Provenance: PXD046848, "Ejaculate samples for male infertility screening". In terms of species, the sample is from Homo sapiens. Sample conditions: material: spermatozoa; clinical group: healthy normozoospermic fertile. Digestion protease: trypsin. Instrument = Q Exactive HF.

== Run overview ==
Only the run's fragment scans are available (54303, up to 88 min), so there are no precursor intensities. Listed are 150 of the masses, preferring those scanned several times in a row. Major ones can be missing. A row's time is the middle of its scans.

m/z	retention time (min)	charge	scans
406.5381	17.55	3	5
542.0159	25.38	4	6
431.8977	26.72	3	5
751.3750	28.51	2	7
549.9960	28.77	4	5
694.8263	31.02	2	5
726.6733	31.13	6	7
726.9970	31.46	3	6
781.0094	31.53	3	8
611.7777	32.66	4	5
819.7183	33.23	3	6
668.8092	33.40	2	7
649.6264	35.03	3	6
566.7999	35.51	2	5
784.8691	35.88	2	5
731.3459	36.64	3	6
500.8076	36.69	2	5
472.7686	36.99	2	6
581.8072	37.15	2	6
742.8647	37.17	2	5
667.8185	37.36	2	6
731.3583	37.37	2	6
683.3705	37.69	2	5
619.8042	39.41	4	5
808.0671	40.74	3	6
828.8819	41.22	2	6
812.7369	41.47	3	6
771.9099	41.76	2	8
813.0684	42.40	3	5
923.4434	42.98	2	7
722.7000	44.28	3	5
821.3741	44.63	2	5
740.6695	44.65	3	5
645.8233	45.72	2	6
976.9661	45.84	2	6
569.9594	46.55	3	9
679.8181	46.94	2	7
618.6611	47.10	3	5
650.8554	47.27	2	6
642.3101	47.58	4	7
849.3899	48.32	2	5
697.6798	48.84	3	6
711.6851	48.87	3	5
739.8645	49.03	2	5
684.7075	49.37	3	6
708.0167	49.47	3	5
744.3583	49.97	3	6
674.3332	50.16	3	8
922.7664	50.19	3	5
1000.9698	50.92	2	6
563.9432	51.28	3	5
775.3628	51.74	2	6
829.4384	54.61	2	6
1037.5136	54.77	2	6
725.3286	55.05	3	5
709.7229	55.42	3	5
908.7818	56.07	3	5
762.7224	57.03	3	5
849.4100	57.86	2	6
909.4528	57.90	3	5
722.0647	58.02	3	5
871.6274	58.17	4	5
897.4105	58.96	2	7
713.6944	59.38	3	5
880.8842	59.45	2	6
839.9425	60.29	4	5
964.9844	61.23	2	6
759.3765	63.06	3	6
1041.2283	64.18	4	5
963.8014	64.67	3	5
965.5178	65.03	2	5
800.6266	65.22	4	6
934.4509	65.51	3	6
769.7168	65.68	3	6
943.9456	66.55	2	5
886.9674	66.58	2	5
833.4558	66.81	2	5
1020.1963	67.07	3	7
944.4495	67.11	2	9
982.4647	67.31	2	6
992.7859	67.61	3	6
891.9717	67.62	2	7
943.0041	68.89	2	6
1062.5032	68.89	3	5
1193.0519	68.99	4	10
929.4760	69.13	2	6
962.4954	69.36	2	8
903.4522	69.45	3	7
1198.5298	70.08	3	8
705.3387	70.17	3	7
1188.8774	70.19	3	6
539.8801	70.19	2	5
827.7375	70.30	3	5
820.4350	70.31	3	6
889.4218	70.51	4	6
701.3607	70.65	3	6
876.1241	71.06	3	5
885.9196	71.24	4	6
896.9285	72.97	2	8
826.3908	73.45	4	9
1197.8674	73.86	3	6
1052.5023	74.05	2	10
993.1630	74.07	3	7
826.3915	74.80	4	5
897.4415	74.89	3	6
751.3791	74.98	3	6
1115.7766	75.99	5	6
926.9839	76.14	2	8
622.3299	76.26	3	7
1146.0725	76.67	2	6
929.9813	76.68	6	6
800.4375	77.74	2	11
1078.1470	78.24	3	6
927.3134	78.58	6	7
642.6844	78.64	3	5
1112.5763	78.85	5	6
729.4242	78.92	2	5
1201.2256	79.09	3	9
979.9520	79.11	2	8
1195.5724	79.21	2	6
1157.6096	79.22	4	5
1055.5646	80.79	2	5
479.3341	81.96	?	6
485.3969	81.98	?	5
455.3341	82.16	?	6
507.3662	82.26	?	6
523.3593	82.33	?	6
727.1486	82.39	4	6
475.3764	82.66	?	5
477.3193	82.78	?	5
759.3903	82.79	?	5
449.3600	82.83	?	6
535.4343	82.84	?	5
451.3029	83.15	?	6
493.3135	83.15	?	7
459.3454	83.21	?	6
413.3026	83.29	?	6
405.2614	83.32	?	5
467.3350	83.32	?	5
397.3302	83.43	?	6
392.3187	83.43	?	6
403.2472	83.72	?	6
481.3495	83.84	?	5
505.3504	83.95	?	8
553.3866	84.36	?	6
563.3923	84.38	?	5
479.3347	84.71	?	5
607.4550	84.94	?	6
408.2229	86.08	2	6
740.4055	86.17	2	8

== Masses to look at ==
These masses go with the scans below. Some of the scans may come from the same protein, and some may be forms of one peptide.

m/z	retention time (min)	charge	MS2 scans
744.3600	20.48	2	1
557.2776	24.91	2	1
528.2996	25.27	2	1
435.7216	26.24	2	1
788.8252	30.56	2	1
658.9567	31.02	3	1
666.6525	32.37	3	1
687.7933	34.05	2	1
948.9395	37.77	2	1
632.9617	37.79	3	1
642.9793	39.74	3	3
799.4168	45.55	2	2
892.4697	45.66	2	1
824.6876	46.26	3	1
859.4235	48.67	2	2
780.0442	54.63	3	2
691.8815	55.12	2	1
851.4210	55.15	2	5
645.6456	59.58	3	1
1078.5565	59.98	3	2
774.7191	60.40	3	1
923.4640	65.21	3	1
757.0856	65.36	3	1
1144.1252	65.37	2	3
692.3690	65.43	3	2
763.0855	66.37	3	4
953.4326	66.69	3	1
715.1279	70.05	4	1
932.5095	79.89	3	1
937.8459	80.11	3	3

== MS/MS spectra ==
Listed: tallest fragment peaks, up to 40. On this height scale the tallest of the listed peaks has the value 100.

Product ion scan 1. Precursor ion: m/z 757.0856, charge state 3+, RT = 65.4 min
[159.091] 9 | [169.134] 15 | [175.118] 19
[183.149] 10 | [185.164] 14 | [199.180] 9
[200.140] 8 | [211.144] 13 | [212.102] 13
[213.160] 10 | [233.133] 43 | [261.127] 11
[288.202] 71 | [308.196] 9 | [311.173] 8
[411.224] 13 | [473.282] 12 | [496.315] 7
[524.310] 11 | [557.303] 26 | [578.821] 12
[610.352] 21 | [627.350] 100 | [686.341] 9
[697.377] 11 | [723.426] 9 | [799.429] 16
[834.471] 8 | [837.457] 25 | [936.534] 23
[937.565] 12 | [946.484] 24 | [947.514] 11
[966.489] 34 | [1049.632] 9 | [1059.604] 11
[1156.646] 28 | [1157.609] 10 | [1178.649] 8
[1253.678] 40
Fragment annotation:
175.118  y1
288.202  y2
473.282  y4
610.352  y5
723.426  y6
837.457  y7
936.534  y8
1049.632  y9
1178.649  y10
213.160  b2
411.224  b4
524.310  b5
834.471  b8
185.164  a2
496.315  a5
311.173  internal PNV
Putative peptide: LVT[Dehydrated]DLPNVQEEIVNIHNALR, tentative, 60%; alternatively LVTD[Dehydrated]LPNVQEEIVNIHNALR, doubtful, 20%
Same sequence; the site is what is uncertain.

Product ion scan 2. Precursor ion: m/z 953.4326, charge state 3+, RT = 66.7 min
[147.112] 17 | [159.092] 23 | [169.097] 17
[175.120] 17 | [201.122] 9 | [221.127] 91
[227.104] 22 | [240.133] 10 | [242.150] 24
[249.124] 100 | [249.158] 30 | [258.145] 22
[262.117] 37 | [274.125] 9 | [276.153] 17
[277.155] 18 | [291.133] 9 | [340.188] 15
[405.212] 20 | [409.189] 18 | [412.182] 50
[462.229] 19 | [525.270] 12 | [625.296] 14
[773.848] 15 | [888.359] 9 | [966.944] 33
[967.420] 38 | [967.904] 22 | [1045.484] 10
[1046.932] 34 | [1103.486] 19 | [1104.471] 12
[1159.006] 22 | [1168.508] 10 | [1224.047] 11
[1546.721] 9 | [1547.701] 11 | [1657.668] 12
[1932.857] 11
Fragment annotation:
147.112  y1
276.153  y2
462.229  y3
625.296  y4
1045.484  y7
1546.721  y11
773.848  y11++
1932.857  y15
966.944  y15++
1046.932  y16++
1103.486  y17++
1224.047  y19++
249.124  b2
412.182  b3
525.270  b4
258.145  y2-H2O
1159.006  y18-NH3++
221.127  a2
242.150  internal LQ
249.158  internal YL-CO
277.155  internal YL
405.212  internal YLQ
159.092  imm. W
Putative peptide: TFYLQLC[Carbamidomethyl]PSSDTREDLFC[Carbamidomethyl]YWEK, confident, 99%

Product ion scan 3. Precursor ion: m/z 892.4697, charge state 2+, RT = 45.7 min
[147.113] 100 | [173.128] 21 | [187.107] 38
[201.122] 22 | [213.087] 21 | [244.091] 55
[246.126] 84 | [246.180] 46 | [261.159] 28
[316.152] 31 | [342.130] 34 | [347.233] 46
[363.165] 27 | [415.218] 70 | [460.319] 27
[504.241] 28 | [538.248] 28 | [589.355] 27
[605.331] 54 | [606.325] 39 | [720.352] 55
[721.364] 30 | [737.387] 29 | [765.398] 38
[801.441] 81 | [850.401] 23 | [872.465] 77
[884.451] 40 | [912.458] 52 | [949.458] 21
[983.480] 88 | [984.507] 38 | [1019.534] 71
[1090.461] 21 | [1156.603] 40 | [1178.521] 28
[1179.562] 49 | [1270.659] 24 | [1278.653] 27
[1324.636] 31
Fragment annotation:
147.113  y1
246.180  y2
347.233  y3
460.319  y4
589.355  y5
801.441  y7
872.465  y8
1019.534  y9
1156.603  y10
1270.659  y11
187.107  b2
415.218  b4
765.398  b7
912.458  b8
983.480  b9
1324.636  b12
173.128  internal SL-CO
201.122  internal SL
213.087  internal PD
316.152  internal SLD
342.130  internal PDE
Putative peptide: VSLDVNHFAPDELTVK, confident, 99%

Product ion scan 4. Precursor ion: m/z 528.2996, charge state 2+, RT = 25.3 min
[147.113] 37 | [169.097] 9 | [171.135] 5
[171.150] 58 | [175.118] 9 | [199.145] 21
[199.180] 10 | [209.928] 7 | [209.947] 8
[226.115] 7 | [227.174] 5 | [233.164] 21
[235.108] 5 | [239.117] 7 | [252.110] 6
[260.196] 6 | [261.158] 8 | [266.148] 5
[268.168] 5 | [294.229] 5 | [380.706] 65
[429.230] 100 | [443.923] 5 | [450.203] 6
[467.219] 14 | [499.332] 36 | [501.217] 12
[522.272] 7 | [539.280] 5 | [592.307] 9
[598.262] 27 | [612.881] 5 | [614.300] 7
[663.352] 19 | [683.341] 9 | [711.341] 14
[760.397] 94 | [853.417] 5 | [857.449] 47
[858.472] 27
Fragment annotation:
147.113  y1
260.196  y2
592.307  y5
663.352  y6
760.397  y7
380.706  y7++
857.449  y8
429.230  y8++
199.145  b2
171.150  a2
169.097  internal PA
266.148  internal PPA
598.262  internal PPASNM
614.300  internal PASNML
Putative peptide: VVPPASNMLK, confident, 99%

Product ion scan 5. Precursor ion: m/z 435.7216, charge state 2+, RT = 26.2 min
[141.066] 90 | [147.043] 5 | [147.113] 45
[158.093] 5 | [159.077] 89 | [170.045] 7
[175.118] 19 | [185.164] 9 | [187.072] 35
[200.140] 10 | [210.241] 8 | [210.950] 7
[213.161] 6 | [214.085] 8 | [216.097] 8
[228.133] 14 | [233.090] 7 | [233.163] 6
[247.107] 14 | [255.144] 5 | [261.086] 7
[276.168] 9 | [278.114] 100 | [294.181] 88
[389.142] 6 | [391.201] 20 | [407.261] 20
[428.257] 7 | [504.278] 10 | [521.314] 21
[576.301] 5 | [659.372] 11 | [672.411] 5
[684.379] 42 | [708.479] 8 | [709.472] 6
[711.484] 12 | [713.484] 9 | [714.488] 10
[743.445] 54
Fragment annotation:
147.113  y1
294.181  y2
407.261  y3
521.314  y4
684.379  y5
187.072  b2
504.278  y4-NH3
159.077  a2
200.140  internal NI-CO
228.133  internal NI
278.114  internal YN
391.201  internal YNI
Putative peptide: GEYNIFK, confident, 99%

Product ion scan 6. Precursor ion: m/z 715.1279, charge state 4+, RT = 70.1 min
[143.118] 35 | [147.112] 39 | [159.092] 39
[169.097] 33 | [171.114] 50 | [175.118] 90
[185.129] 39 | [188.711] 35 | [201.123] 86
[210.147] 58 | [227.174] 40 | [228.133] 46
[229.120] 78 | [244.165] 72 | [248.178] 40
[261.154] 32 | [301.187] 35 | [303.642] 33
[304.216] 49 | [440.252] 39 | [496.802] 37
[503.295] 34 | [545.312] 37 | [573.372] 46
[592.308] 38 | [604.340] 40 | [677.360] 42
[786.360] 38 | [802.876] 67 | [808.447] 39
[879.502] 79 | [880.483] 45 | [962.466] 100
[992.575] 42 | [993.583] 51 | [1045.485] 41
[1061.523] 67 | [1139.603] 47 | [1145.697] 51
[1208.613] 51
Fragment annotation: none
Putative peptide: no confident match

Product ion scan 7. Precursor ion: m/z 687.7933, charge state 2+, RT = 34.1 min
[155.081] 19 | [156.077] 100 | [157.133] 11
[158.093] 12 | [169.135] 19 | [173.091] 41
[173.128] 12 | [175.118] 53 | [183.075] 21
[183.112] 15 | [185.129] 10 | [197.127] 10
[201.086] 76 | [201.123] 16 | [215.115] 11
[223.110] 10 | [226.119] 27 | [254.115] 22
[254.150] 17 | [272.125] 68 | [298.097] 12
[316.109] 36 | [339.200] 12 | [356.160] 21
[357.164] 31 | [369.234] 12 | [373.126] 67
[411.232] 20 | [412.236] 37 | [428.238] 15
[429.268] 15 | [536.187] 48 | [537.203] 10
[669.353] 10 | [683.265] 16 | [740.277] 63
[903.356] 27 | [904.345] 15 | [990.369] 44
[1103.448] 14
Fragment annotation:
156.077  y1
316.109  y2
373.126  y3
536.187  y4
683.265  y5
740.277  y6
903.356  y7
990.369  y8
1103.448  y9
201.086  b2
272.125  b3
298.097  y2-H2O
183.075  b2-H2O
254.115  b3-H2O
173.091  a2
157.133  internal AL-CO
173.128  internal LS-CO
183.112  internal LS-H2O
185.129  internal AL
201.123  internal LS
Putative peptide: EAALSYGFYGC[Carbamidomethyl]H, confident, 99%

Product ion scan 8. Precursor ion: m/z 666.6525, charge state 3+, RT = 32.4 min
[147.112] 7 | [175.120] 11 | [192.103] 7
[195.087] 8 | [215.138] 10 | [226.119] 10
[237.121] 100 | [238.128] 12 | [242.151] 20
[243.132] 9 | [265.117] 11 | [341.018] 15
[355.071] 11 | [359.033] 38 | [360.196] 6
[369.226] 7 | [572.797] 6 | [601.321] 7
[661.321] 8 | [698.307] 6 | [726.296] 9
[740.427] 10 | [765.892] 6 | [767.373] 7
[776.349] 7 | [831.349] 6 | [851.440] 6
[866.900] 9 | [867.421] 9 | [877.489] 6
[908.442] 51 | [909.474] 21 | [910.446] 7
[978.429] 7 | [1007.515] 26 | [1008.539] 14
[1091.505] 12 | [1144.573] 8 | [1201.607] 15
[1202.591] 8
Fragment annotation:
175.120  y1
360.196  y3
851.440  y7
908.442  y8
1007.515  y9
1144.573  y10
572.797  y10++
1201.607  y11
765.892  y14++
866.900  y16++
265.117  b2
237.121  a2
195.087  internal GH
215.138  internal EL-CO
243.132  internal EL
Putative peptide: TYSDSELGHVGSYLQGQR picked at isotope +1, confident, 99%

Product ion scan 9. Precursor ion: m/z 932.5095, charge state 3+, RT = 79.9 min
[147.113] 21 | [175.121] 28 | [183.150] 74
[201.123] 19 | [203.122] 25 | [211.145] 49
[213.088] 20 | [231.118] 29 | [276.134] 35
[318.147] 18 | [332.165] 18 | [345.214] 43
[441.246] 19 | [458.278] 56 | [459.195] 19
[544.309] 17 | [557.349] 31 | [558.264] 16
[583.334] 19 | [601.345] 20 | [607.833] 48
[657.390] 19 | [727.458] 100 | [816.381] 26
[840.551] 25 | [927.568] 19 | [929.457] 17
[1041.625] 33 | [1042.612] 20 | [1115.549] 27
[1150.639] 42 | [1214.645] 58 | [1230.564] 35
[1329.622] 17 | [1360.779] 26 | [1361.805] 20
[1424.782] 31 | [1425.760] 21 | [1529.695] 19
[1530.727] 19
Fragment annotation:
147.113  y1
345.214  y3
544.309  y5
657.390  y6
1214.645  y11
607.833  y11++
1424.782  y13
231.118  b2
332.165  b3
601.345  b6
1360.779  y13-CH4SO
583.334  b6-H2O
203.122  a2
459.195  internal PDVM[Oxidation]
558.264  internal PDVM[Oxidation]V
Putative peptide: MVTVGIVC[Carbamidomethyl]TSPILPLPDVM[Oxidation]VLAQPTK, fairly confident, 90%

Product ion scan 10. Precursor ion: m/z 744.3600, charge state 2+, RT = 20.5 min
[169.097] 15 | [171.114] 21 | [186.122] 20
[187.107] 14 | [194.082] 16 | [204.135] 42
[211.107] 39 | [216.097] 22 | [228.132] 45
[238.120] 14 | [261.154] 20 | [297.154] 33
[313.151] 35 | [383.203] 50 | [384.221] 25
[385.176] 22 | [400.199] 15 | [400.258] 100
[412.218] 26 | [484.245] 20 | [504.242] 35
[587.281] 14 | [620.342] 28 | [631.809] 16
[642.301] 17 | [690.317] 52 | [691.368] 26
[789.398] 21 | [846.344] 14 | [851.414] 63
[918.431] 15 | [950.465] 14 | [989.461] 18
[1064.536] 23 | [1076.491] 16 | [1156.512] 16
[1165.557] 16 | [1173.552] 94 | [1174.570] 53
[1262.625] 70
Fragment annotation:
261.154  y2
504.242  y4
690.317  y5
789.398  y6
918.431  y7
989.461  y8
1076.491  y9
1173.552  y10
587.281  y10++
187.107  b2
412.218  b4
1156.512  y10-NH3
642.301  y11-H2O++
169.097  b2-H2O
297.154  b3-H2O
384.221  a4
313.151  internal SQP
400.199  internal VWN
Putative peptide: VSQPSAEVWNENK, confident, 99%

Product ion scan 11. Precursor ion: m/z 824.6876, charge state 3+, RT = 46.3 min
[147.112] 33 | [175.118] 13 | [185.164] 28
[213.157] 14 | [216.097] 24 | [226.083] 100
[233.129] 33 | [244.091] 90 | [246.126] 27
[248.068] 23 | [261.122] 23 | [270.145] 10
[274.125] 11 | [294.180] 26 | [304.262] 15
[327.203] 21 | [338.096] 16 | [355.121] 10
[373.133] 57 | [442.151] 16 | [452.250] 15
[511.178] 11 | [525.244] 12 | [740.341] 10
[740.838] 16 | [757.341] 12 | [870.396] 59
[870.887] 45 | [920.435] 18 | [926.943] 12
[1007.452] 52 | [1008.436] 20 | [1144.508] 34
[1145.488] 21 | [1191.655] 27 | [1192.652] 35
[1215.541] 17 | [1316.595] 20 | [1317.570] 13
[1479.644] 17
Fragment annotation:
147.112  y1
294.180  y2
452.250  y4
757.341  y7
920.435  y8
1007.452  y9
1144.508  y10
1215.541  y11
1316.595  y12
1479.644  y13
740.341  y13++
870.396  y15++
926.943  y16++
244.091  b2
373.133  b3
226.083  b2-H2O
355.121  b3-H2O
442.151  b4-H2O
216.097  a2
233.129  internal PY-CO
248.068  internal SC[Carbamidomethyl]
261.122  internal PY
740.838  y13++ iso1
Putative peptide: [Acetyl]-SNESC[Carbamidomethyl]LPYYTAHSYSSMSAFK, confident, 99%

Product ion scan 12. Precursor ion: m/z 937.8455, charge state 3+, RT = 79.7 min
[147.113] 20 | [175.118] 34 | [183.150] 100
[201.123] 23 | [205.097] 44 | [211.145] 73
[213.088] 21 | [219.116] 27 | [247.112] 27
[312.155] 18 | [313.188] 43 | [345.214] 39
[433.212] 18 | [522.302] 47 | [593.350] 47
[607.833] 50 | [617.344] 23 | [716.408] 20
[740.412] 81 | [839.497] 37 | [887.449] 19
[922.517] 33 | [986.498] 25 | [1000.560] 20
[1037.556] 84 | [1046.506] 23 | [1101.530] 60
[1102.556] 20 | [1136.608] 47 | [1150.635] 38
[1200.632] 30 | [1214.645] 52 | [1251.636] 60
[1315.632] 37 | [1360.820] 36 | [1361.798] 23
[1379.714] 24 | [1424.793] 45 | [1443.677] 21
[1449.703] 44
Compared with scan 9, the neutral mass is about 16.01 Da heavier. Recurring here: that scan's y1, y3, y11, y11++ and y13. Shifted by that mass: scan 9's b6 to 617.344.
Fragment annotation:
147.113  y1
345.214  y3
1214.645  y11
607.833  y11++
1424.793  y13
247.112  b2
617.344  b6
716.408  b7
1046.506  b10-H2O
219.116  a2
312.155  internal PDV
313.188  internal LAQ
Putative peptide: M[Oxidation]VTVGIVC[Carbamidomethyl]TSPILPLPDVM[Oxidation]VLAQPTK, fairly confident, 90%

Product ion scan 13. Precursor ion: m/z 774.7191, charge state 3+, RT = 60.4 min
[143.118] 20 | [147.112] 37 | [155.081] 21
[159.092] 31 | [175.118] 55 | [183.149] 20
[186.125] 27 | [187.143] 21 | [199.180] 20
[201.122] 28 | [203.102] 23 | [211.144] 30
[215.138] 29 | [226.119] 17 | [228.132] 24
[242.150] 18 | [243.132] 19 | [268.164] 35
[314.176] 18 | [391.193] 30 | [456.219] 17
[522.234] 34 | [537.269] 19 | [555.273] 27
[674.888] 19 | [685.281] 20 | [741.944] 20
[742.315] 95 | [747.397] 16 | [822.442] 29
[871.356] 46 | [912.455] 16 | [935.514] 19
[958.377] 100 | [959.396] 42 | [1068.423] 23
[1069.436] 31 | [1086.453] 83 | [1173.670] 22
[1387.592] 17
Fragment annotation:
175.118  y1
391.193  y3
522.234  y4
685.281  y5
742.315  y6
871.356  y7
958.377  y8
1086.453  y9
1387.592  y12
555.273  b6
822.442  b9
935.514  b10
1068.423  y9-H2O
1069.436  y9-NH3
537.269  b6-H2O
203.102  a2
155.081  internal GP
183.149  internal PL-CO
187.143  internal TL-CO
201.122  internal IS
211.144  internal PL
215.138  internal TL
226.119  internal GPA
228.132  internal AVG
242.150  internal LQ
268.164  internal PAV
Putative peptide: TEGPAVGPLISTLQSEGYMSER, fairly confident, 90%

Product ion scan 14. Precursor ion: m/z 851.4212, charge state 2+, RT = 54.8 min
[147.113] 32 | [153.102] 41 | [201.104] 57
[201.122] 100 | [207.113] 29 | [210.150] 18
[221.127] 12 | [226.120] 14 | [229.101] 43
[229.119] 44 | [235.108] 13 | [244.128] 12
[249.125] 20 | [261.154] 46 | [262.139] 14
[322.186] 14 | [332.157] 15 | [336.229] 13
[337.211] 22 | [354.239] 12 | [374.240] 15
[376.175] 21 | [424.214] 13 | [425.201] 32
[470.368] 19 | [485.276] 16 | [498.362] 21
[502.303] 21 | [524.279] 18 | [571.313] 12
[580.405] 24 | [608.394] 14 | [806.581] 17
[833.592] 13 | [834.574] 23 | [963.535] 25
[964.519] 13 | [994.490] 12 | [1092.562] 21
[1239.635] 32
Fragment annotation:
147.113  y1
261.154  y2
374.240  y3
502.303  y4
963.535  y8
1092.562  y9
1239.635  y10
235.108  b2
332.157  b3
244.128  y2-NH3
485.276  y4-NH3
207.113  a2
Putative peptide: YAPMFESNFIQINK, confident, 99%

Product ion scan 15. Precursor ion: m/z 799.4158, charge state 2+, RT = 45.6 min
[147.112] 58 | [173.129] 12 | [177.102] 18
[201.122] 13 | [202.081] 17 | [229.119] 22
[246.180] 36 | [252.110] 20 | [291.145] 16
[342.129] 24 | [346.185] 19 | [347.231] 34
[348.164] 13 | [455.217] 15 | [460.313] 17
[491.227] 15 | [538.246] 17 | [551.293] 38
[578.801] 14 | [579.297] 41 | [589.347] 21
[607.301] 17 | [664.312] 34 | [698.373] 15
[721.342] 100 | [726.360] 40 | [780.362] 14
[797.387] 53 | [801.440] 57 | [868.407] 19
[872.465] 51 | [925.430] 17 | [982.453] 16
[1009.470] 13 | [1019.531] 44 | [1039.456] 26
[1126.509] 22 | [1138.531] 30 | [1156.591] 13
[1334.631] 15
Relative to scan 3, the neutral mass is about 186.11 Da lighter. The peaks in common include scan 3's y2, y3, y4, y5, y7, y8, y9 and y10. Shifted by that mass: that scan's b7 to 579.297 (b5 here), b8 to 726.360 (b6 here), b9 to 797.387 (b7 here), b12 to 1138.531 (b10 here).
Fragment annotation:
147.112  y1
246.180  y2
347.231  y3
460.313  y4
589.347  y5
801.440  y7
872.465  y8
1019.531  y9
1156.591  y10
578.801  y10++
229.119  b2
579.297  b5
726.360  b6
797.387  b7
1009.470  b9
1138.531  b10
780.362  b7-NH3
1334.631  b12-H2O
201.122  a2
551.293  a5
252.110  internal NH
342.129  internal PDE
Putative peptide: LDVNHFAPDELTVK, confident, 99%

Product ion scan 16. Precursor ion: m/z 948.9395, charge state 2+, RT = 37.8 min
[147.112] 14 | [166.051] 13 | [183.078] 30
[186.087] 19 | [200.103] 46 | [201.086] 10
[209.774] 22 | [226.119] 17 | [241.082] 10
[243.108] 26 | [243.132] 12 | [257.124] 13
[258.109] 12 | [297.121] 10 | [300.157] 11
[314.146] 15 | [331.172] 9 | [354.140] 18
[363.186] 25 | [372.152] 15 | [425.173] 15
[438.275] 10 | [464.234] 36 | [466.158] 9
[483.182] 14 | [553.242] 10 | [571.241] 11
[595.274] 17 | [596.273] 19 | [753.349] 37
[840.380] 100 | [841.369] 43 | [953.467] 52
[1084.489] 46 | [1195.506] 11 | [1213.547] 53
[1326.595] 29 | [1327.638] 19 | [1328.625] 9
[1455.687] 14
Fragment annotation:
147.112  y1
363.186  y3
464.234  y4
595.274  y5
753.349  y7
840.380  y8
953.467  y9
1084.489  y10
1213.547  y11
1455.687  y13
200.103  b2
257.124  b3
314.146  b4
571.241  b6
183.078  b2-NH3
297.121  b4-NH3
425.173  b5-NH3
553.242  b6-H2O
186.087  internal QG
243.108  internal QGG
243.132  internal EL
258.109  internal QE
372.152  internal GGQE
Putative peptide: AQGGQELEMISGTMTSEK, confident, 99%

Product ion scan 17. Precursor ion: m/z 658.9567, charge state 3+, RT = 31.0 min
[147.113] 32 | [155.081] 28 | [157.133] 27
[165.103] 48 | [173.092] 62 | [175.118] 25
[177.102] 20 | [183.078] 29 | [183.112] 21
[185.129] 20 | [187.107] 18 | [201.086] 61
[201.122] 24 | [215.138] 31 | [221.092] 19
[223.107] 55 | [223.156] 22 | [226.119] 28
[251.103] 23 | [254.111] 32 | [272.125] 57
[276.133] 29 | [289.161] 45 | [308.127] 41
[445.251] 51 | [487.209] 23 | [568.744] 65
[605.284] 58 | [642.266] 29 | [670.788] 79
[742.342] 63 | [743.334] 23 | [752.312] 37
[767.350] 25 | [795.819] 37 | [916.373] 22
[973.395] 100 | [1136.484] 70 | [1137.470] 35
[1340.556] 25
Against scan 7, the neutral mass is about 600.28 Da heavier. Recurring here: that scan's b2 and b3. Moved by the same mass: scan 7's y2 to 916.373 (y8 here), y3 to 973.395 (y9 here), y4 to 1136.484 (y10 here), y6 to 1340.556 (y12 here).
Fragment annotation:
175.118  y1
289.161  y3
445.251  y5
605.284  y6
742.342  y7
916.373  y8
973.395  y9
487.209  y9++
1136.484  y10
568.744  y10++
642.266  y11++
1340.556  y12
670.788  y12++
752.312  y13++
795.819  y14++
201.086  b2
272.125  b3
183.078  b2-H2O
254.111  b3-H2O
173.092  a2
157.133  internal AL-CO
183.112  internal LS-H2O
185.129  internal AL
201.122  internal LS
221.092  internal YG
223.107  internal SY-CO
251.103  internal SY
Putative peptide: EAALSYGFYGC[Propionamide]HC[Carbamidomethyl]GVGGR, fairly confident, 90%

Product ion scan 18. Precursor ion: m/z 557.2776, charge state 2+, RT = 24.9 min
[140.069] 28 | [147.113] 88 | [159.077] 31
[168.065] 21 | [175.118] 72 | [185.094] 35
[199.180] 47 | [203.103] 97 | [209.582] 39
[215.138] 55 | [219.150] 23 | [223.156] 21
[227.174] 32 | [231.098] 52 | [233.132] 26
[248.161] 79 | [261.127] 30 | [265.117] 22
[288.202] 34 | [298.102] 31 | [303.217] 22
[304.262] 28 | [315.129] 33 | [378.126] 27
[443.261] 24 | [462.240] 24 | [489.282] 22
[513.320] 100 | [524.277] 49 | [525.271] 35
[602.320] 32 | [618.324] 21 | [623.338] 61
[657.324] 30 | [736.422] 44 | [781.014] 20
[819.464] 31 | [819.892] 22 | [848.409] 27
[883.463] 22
Fragment annotation:
147.113  y1
248.161  y2
524.277  y4
623.338  y5
736.422  y6
883.463  y7
231.098  b2
378.126  b3
819.464  y7-CH4SO
203.103  a2
Putative peptide: TEM[Oxidation]IVFETK, confident, 99%

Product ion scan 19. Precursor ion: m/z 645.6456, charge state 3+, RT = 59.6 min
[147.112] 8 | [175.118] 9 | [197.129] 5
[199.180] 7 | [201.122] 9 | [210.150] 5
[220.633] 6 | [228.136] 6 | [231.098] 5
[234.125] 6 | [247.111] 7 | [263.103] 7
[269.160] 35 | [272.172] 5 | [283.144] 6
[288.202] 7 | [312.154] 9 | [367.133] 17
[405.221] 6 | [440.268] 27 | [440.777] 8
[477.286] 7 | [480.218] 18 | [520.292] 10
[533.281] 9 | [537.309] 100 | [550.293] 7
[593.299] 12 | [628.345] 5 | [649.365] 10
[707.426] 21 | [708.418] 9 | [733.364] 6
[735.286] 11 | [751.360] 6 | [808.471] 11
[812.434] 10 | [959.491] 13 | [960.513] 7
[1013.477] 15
Fragment annotation:
147.112  y1
550.293  y4
649.365  y5
812.434  y6
959.491  y7
247.111  b2
735.286  b6
Putative peptide: M[Oxidation]VTEEEIQFYVQQFK, confident, 99%
Apparently also in the isolation window: DNHLLGTFDLTGIPPAPR, 3+, precursor 645.34. Ions: y1 175.118, y2 272.172, b3 367.133, b4 480.218, y5 537.309, b5 593.299

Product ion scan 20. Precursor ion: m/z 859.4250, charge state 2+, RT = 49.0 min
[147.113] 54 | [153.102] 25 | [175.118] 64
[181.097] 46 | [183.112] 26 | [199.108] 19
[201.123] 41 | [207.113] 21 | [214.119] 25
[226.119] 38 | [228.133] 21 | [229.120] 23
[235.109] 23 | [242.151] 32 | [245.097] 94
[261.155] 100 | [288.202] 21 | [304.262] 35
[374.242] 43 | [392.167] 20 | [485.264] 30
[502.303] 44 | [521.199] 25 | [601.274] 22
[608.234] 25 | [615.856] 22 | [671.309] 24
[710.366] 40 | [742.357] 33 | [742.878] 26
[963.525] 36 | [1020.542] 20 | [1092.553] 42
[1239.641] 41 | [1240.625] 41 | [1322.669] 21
Against scan 14, the neutral mass is about 16.01 Da heavier. Shared peaks include scan 14's b2, y1, y2, y3, y4, y8, y9 and y10.
Fragment annotation:
147.113  y1
261.155  y2
374.242  y3
502.303  y4
963.525  y8
1092.553  y9
1239.641  y10
742.357  y12++
235.109  b2
485.264  y4-NH3
1322.669  y11-CH4SO
710.366  y12-CH4SO++
207.113  a2
608.234  internal PM[Oxidation]FES
Putative peptide: YAPM[Oxidation]FESNFIQINK, fairly confident, 90%

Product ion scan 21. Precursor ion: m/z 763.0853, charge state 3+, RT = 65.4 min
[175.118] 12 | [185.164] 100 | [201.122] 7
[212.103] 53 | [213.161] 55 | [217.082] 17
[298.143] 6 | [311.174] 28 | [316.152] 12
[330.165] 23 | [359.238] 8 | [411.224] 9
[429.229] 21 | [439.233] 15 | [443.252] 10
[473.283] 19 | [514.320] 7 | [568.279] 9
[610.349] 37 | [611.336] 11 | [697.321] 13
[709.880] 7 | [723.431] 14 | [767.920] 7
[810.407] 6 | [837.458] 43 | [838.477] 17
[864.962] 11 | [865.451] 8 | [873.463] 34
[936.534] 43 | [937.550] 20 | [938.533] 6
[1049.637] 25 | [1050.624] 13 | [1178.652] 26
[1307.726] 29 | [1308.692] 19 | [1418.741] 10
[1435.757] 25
Fragment annotation:
175.118  y1
359.238  y3
473.283  y4
610.349  y5
723.431  y6
837.458  y7
936.534  y8
1049.637  y9
1178.652  y10
1307.726  y11
1435.757  y12
767.920  y13++
873.463  y15++
213.161  b2
429.229  b4
1418.741  y12-NH3
709.880  y12-NH3++
864.962  y15-NH3++
411.224  b4-H2O
185.164  a2
201.122  internal VT
212.103  internal PN
217.082  internal TD
330.165  internal TDL
Putative peptide: LVTDLPNVQEEIVNIHNALR, confident, 99%

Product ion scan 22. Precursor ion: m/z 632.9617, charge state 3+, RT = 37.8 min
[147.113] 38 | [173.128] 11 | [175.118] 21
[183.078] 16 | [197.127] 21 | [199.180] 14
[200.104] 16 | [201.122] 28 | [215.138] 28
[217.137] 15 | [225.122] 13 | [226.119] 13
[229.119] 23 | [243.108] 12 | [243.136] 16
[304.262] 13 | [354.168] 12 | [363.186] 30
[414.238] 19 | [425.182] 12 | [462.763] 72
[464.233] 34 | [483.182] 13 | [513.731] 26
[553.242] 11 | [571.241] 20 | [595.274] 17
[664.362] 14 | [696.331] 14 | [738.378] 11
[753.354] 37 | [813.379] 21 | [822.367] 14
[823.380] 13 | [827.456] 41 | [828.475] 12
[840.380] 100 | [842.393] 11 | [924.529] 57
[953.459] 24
The same neutral mass as scan 16, at another charge and at about the same time. Recurring here: scan 16's b6, y1, y3, y4, y5, y7, y8 and y9.
Fragment annotation:
147.113  y1
363.186  y3
464.233  y4
595.274  y5
696.331  y6
753.354  y7
840.380  y8
953.459  y9
200.104  b2
571.241  b6
813.379  b8
822.367  y8-H2O
183.078  b2-NH3
425.182  b5-NH3
553.242  b6-H2O
173.128  internal IS-CO
201.122  internal IS
243.108  internal QGG
Putative peptide: AQGGQELEMISGTMTSEK, confident, 99%

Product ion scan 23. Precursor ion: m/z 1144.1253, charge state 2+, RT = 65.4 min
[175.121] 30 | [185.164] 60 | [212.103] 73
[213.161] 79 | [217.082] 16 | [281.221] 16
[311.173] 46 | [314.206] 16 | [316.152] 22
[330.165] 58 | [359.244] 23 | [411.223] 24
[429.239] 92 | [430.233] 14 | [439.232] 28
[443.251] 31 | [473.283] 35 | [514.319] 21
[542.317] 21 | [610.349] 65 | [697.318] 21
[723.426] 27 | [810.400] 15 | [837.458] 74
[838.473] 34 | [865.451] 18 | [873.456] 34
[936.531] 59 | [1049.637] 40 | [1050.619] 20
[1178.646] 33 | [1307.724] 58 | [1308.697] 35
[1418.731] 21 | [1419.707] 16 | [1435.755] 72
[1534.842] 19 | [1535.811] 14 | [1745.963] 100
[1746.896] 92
The same neutral mass as scan 21, at another charge and at about the same time. Recurring here: that scan's y6, y7, y8, y9, y10, y11, y12 and y15++.
Fragment annotation:
175.121  y1
359.244  y3
473.283  y4
610.349  y5
723.426  y6
837.458  y7
936.531  y8
1049.637  y9
1178.646  y10
1307.724  y11
1435.755  y12
1534.842  y13
1745.963  y15
873.456  y15++
213.161  b2
314.206  b3
429.239  b4
542.317  b5
1418.731  y12-NH3
411.223  b4-H2O
185.164  a2
212.103  internal PN
217.082  internal TD
311.173  internal PNV
316.152  internal VTD
330.165  internal TDL
439.232  internal PNVQ
697.318  internal PNVQEE
Putative peptide: LVTDLPNVQEEIVNIHNALR, confident, 99%

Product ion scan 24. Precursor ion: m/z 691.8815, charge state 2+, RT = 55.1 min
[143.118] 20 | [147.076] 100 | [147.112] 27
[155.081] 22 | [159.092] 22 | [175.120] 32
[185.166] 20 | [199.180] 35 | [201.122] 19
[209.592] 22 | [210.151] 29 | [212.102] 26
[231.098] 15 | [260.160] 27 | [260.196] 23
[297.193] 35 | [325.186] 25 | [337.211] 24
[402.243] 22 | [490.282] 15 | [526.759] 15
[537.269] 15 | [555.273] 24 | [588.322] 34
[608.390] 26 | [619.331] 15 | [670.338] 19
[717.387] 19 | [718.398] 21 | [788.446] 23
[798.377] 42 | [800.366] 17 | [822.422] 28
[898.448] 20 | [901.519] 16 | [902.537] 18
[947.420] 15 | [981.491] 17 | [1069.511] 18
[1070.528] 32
Fragment annotation:
147.076  y1
260.160  y2
231.098  b2
555.273  b6
537.269  b6-H2O
325.186  internal GPAV
Putative peptide: TEGPAVGPLISTLQ, fairly confident, 85%

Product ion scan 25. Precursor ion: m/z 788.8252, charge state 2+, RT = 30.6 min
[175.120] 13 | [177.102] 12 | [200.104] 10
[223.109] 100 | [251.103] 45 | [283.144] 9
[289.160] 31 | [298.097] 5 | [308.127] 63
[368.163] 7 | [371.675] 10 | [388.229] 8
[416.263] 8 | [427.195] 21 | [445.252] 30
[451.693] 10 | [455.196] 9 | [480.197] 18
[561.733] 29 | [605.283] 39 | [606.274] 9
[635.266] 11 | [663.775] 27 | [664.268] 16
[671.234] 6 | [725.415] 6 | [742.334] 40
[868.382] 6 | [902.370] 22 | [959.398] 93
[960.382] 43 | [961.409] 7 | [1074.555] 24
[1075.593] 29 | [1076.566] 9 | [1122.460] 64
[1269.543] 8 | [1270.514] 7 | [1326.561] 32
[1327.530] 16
Compared with scan 17, this peptide measures about 398.21 Da lighter. Recurring here: that scan's y1, y3, y5, y6 and y7.
Fragment annotation:
175.120  y1
289.160  y3
388.229  y4
445.252  y5
605.283  y6
742.334  y7
371.675  y7++
902.370  y8
451.693  y8++
959.398  y9
480.197  y9++
1122.460  y10
561.733  y10++
1269.543  y11
635.266  y11++
1326.561  y12
663.775  y12++
251.103  b2
308.127  b3
455.196  b4
223.109  a2
298.097  internal C[Carbamidomethyl]H
368.163  internal YGF
Putative peptide: SYGFYGC[Carbamidomethyl]HC[Carbamidomethyl]GVGGR, confident, 99%

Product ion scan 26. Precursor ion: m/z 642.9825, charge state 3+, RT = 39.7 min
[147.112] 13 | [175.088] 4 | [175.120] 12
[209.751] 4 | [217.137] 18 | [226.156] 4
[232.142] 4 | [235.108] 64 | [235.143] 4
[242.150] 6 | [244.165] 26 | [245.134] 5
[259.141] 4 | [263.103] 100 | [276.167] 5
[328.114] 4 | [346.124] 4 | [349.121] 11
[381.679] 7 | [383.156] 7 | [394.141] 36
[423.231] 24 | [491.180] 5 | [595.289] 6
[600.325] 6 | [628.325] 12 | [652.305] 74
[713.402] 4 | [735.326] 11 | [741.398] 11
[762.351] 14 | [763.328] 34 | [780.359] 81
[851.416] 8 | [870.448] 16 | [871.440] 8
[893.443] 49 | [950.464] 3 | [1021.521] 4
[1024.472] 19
Fragment annotation: none
Putative peptide: no confident match

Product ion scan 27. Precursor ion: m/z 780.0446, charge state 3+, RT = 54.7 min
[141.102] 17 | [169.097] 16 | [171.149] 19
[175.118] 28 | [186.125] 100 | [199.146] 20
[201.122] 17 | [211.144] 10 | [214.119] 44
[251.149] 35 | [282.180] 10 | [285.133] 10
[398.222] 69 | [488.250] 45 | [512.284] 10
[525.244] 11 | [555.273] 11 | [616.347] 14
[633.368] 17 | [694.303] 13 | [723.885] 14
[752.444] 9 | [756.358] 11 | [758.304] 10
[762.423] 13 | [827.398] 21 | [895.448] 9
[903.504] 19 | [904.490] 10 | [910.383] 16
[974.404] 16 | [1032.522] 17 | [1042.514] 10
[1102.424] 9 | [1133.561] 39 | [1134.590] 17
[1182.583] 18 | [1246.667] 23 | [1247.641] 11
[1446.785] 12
Compared with scan 13, the neutral mass is about 15.98 Da heavier. Recurring here: scan 13's b6 and y1. Moved by the same mass: that scan's y6 to 758.304.
Fragment annotation:
175.118  y1
758.304  y6
974.404  y8
555.273  b6
Putative peptide: TEGPAVGPLISTLQSEGYM[Oxidation]SER, tentative, 60%

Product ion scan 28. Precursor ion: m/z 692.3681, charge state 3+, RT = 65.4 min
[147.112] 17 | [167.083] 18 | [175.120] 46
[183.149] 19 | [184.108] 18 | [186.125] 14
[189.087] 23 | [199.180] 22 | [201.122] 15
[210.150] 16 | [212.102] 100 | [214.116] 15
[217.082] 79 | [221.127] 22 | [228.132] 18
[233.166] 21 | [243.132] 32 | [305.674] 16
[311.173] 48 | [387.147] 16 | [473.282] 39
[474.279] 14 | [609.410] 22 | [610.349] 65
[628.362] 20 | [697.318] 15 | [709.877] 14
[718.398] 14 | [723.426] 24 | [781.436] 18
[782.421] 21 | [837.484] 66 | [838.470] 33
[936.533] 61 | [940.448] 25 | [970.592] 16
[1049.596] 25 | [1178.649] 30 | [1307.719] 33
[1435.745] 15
Against scan 21, the neutral mass is about 212.15 Da lighter. Recurring here: scan 21's y1, y4, y5, y6, y8, y10, y11 and y12. Moved by the same mass: scan 21's b4 to 217.082 (b2 here), y9 to 837.484 (y7 here).
Fragment annotation:
175.120  y1
473.282  y4
610.349  y5
305.674  y5++
723.426  y6
837.484  y7
936.533  y8
1178.649  y10
1307.719  y11
1435.745  y12
718.398  y12++
217.082  b2
709.877  y12-NH3++
189.087  a2
184.108  internal PN-CO
212.102  internal PN
228.132  internal VQ
243.132  internal EI
311.173  internal PNV
697.318  internal PNVQEE
Putative peptide: TDLPNVQEEIVNIHNALR, confident, 99%

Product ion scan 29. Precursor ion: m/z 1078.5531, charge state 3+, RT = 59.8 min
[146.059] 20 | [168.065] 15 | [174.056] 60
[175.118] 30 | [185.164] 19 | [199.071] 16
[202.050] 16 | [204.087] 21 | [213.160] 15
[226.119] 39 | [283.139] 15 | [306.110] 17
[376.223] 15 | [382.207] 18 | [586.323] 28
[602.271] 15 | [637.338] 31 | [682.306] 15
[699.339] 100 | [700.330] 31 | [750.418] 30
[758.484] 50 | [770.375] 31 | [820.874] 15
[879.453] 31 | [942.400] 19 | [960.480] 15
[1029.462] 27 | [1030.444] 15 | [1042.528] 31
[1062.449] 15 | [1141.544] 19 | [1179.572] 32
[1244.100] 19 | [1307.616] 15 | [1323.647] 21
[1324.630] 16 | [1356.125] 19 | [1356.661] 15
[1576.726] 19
Fragment annotation:
602.271  y5
699.339  y6
770.375  y7
942.400  y9
1029.462  y10
1356.661  y13
213.160  b2
376.223  b3
758.484  b6
682.306  y6-NH3
185.164  a2
Putative peptide: LVYLLRPPVESYC[Carbamidomethyl]STPTLLSGDAPPEDNK picked at isotope +2, fairly confident, 90%

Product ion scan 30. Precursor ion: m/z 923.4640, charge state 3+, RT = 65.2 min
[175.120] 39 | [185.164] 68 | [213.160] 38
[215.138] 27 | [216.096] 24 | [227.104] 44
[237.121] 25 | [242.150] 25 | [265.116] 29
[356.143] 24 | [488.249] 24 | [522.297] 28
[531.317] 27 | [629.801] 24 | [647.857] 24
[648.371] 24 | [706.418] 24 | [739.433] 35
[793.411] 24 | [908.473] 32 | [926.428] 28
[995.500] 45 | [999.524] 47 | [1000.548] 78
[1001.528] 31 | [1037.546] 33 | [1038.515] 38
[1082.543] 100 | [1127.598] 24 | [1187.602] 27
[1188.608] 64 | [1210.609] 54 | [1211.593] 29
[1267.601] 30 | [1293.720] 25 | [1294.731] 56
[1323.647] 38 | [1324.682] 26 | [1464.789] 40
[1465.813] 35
Fragment annotation:
175.120  y1
522.297  y4
706.418  y6
908.473  y8
995.500  y9
1082.543  y10
1210.609  y11
Putative peptide: VSPETVDSVIM[Oxidation]GNVLQSSSDAIYLAR picked at isotope +1, tentative, 50%; alternatively VSPETVDSVIM[Oxidation]GN[Deamidated]VLQSSSDAIYLAR, doubtful, 25%; alternatively VSPETVDSVIM[Oxidation]GNVLQ[Deamidated]SSSDAIYLAR, doubtful, 10%

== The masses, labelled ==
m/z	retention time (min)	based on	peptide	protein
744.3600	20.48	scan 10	VSQPSAEVWNENK	GARIN3
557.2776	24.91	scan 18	TEM[Oxidation]IVFETK	GARIN3
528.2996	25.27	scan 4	VVPPASNMLK	CRISP1
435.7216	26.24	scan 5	GEYNIFK	GARIN3
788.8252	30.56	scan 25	SYGFYGC[Carbamidomethyl]HC[Carbamidomethyl]GVGGR	PLA2G2A
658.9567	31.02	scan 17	EAALSYGFYGC[Propionamide]HC[Carbamidomethyl]GVGGR	PLA2G2A
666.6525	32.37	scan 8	TYSDSELGHVGSYLQGQR picked at isotope +1	PRSS54
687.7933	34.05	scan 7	EAALSYGFYGC[Carbamidomethyl]H	PLA2G2A
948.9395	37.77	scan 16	AQGGQELEMISGTMTSEK	GARIN3
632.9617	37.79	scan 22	AQGGQELEMISGTMTSEK	GARIN3
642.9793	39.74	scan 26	unlabelled	-
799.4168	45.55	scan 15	LDVNHFAPDELTVK	HSPB1
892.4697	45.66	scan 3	VSLDVNHFAPDELTVK	HSPB1
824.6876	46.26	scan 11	[Acetyl]-SNESC[Carbamidomethyl]LPYYTAHSYSSMSAFK	GARIN3
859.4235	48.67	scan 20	YAPM[Oxidation]FESNFIQINK	GARIN3
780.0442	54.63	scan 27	TEGPAVGPLISTLQSEGYM[Oxidation]SER (uncertain)	GARIN3, if the peptide is right
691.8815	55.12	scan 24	TEGPAVGPLISTLQ	GARIN3
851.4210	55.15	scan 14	YAPMFESNFIQINK	GARIN3
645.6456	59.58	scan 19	M[Oxidation]VTEEEIQFYVQQFK	EPHX2
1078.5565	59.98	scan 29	LVYLLRPPVESYC[Carbamidomethyl]STPTLLSGDAPPEDNK picked at isotope +2	GARIN3
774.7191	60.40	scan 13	TEGPAVGPLISTLQSEGYMSER	GARIN3
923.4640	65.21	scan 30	VSPETVDSVIM[Oxidation]GNVLQSSSDAIYLAR picked at isotope +1 (modification uncertain)	ACAA2
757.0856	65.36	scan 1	LVT[Dehydrated]DLPNVQEEIVNIHNALR (uncertain)	CRISP1, if the peptide is right
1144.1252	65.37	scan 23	LVTDLPNVQEEIVNIHNALR	CRISP1
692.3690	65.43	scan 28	TDLPNVQEEIVNIHNALR	CRISP1
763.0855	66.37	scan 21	LVTDLPNVQEEIVNIHNALR	CRISP1
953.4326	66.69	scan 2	TFYLQLC[Carbamidomethyl]PSSDTREDLFC[Carbamidomethyl]YWEK	GARIN3
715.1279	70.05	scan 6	unlabelled	-
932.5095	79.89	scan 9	MVTVGIVC[Carbamidomethyl]TSPILPLPDVM[Oxidation]VLAQPTK	GARIN3
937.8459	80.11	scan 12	M[Oxidation]VTVGIVC[Carbamidomethyl]TSPILPLPDVM[Oxidation]VLAQPTK	GARIN3

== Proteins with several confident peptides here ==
- Scans 2, 5, 9, 10, 11, 12, 13, 14, 16, 18, 20, 22, 24 and 29: 11 peptides of Golgi-associated RAB2 interactor protein 3 (GARIN3, Q8TC56). These scans cover residues 2-22, 36-56, 69-94, 149-199, 390-411, 417-429 and 577-603 of its 605 residues. Scan 27 may belong here too.
- Scans 3 and 15: 2 peptides of Heat shock protein beta-1 (HSPB1, P04792). These scans cover residues 97-112 of its 205 residues.
- Scans 4, 21, 23 and 28: 3 peptides of Cysteine-rich secretory protein 1 (CRISP1, P54107). These scans cover residues 33-52 and 55-64 of its 249 residues. Scan 1 may belong here too.
- Scans 7, 17 and 25: 3 peptides of Phospholipase A2, membrane associated (PLA2G2A, P14555). These scans cover residues 36-53 of its 144 residues.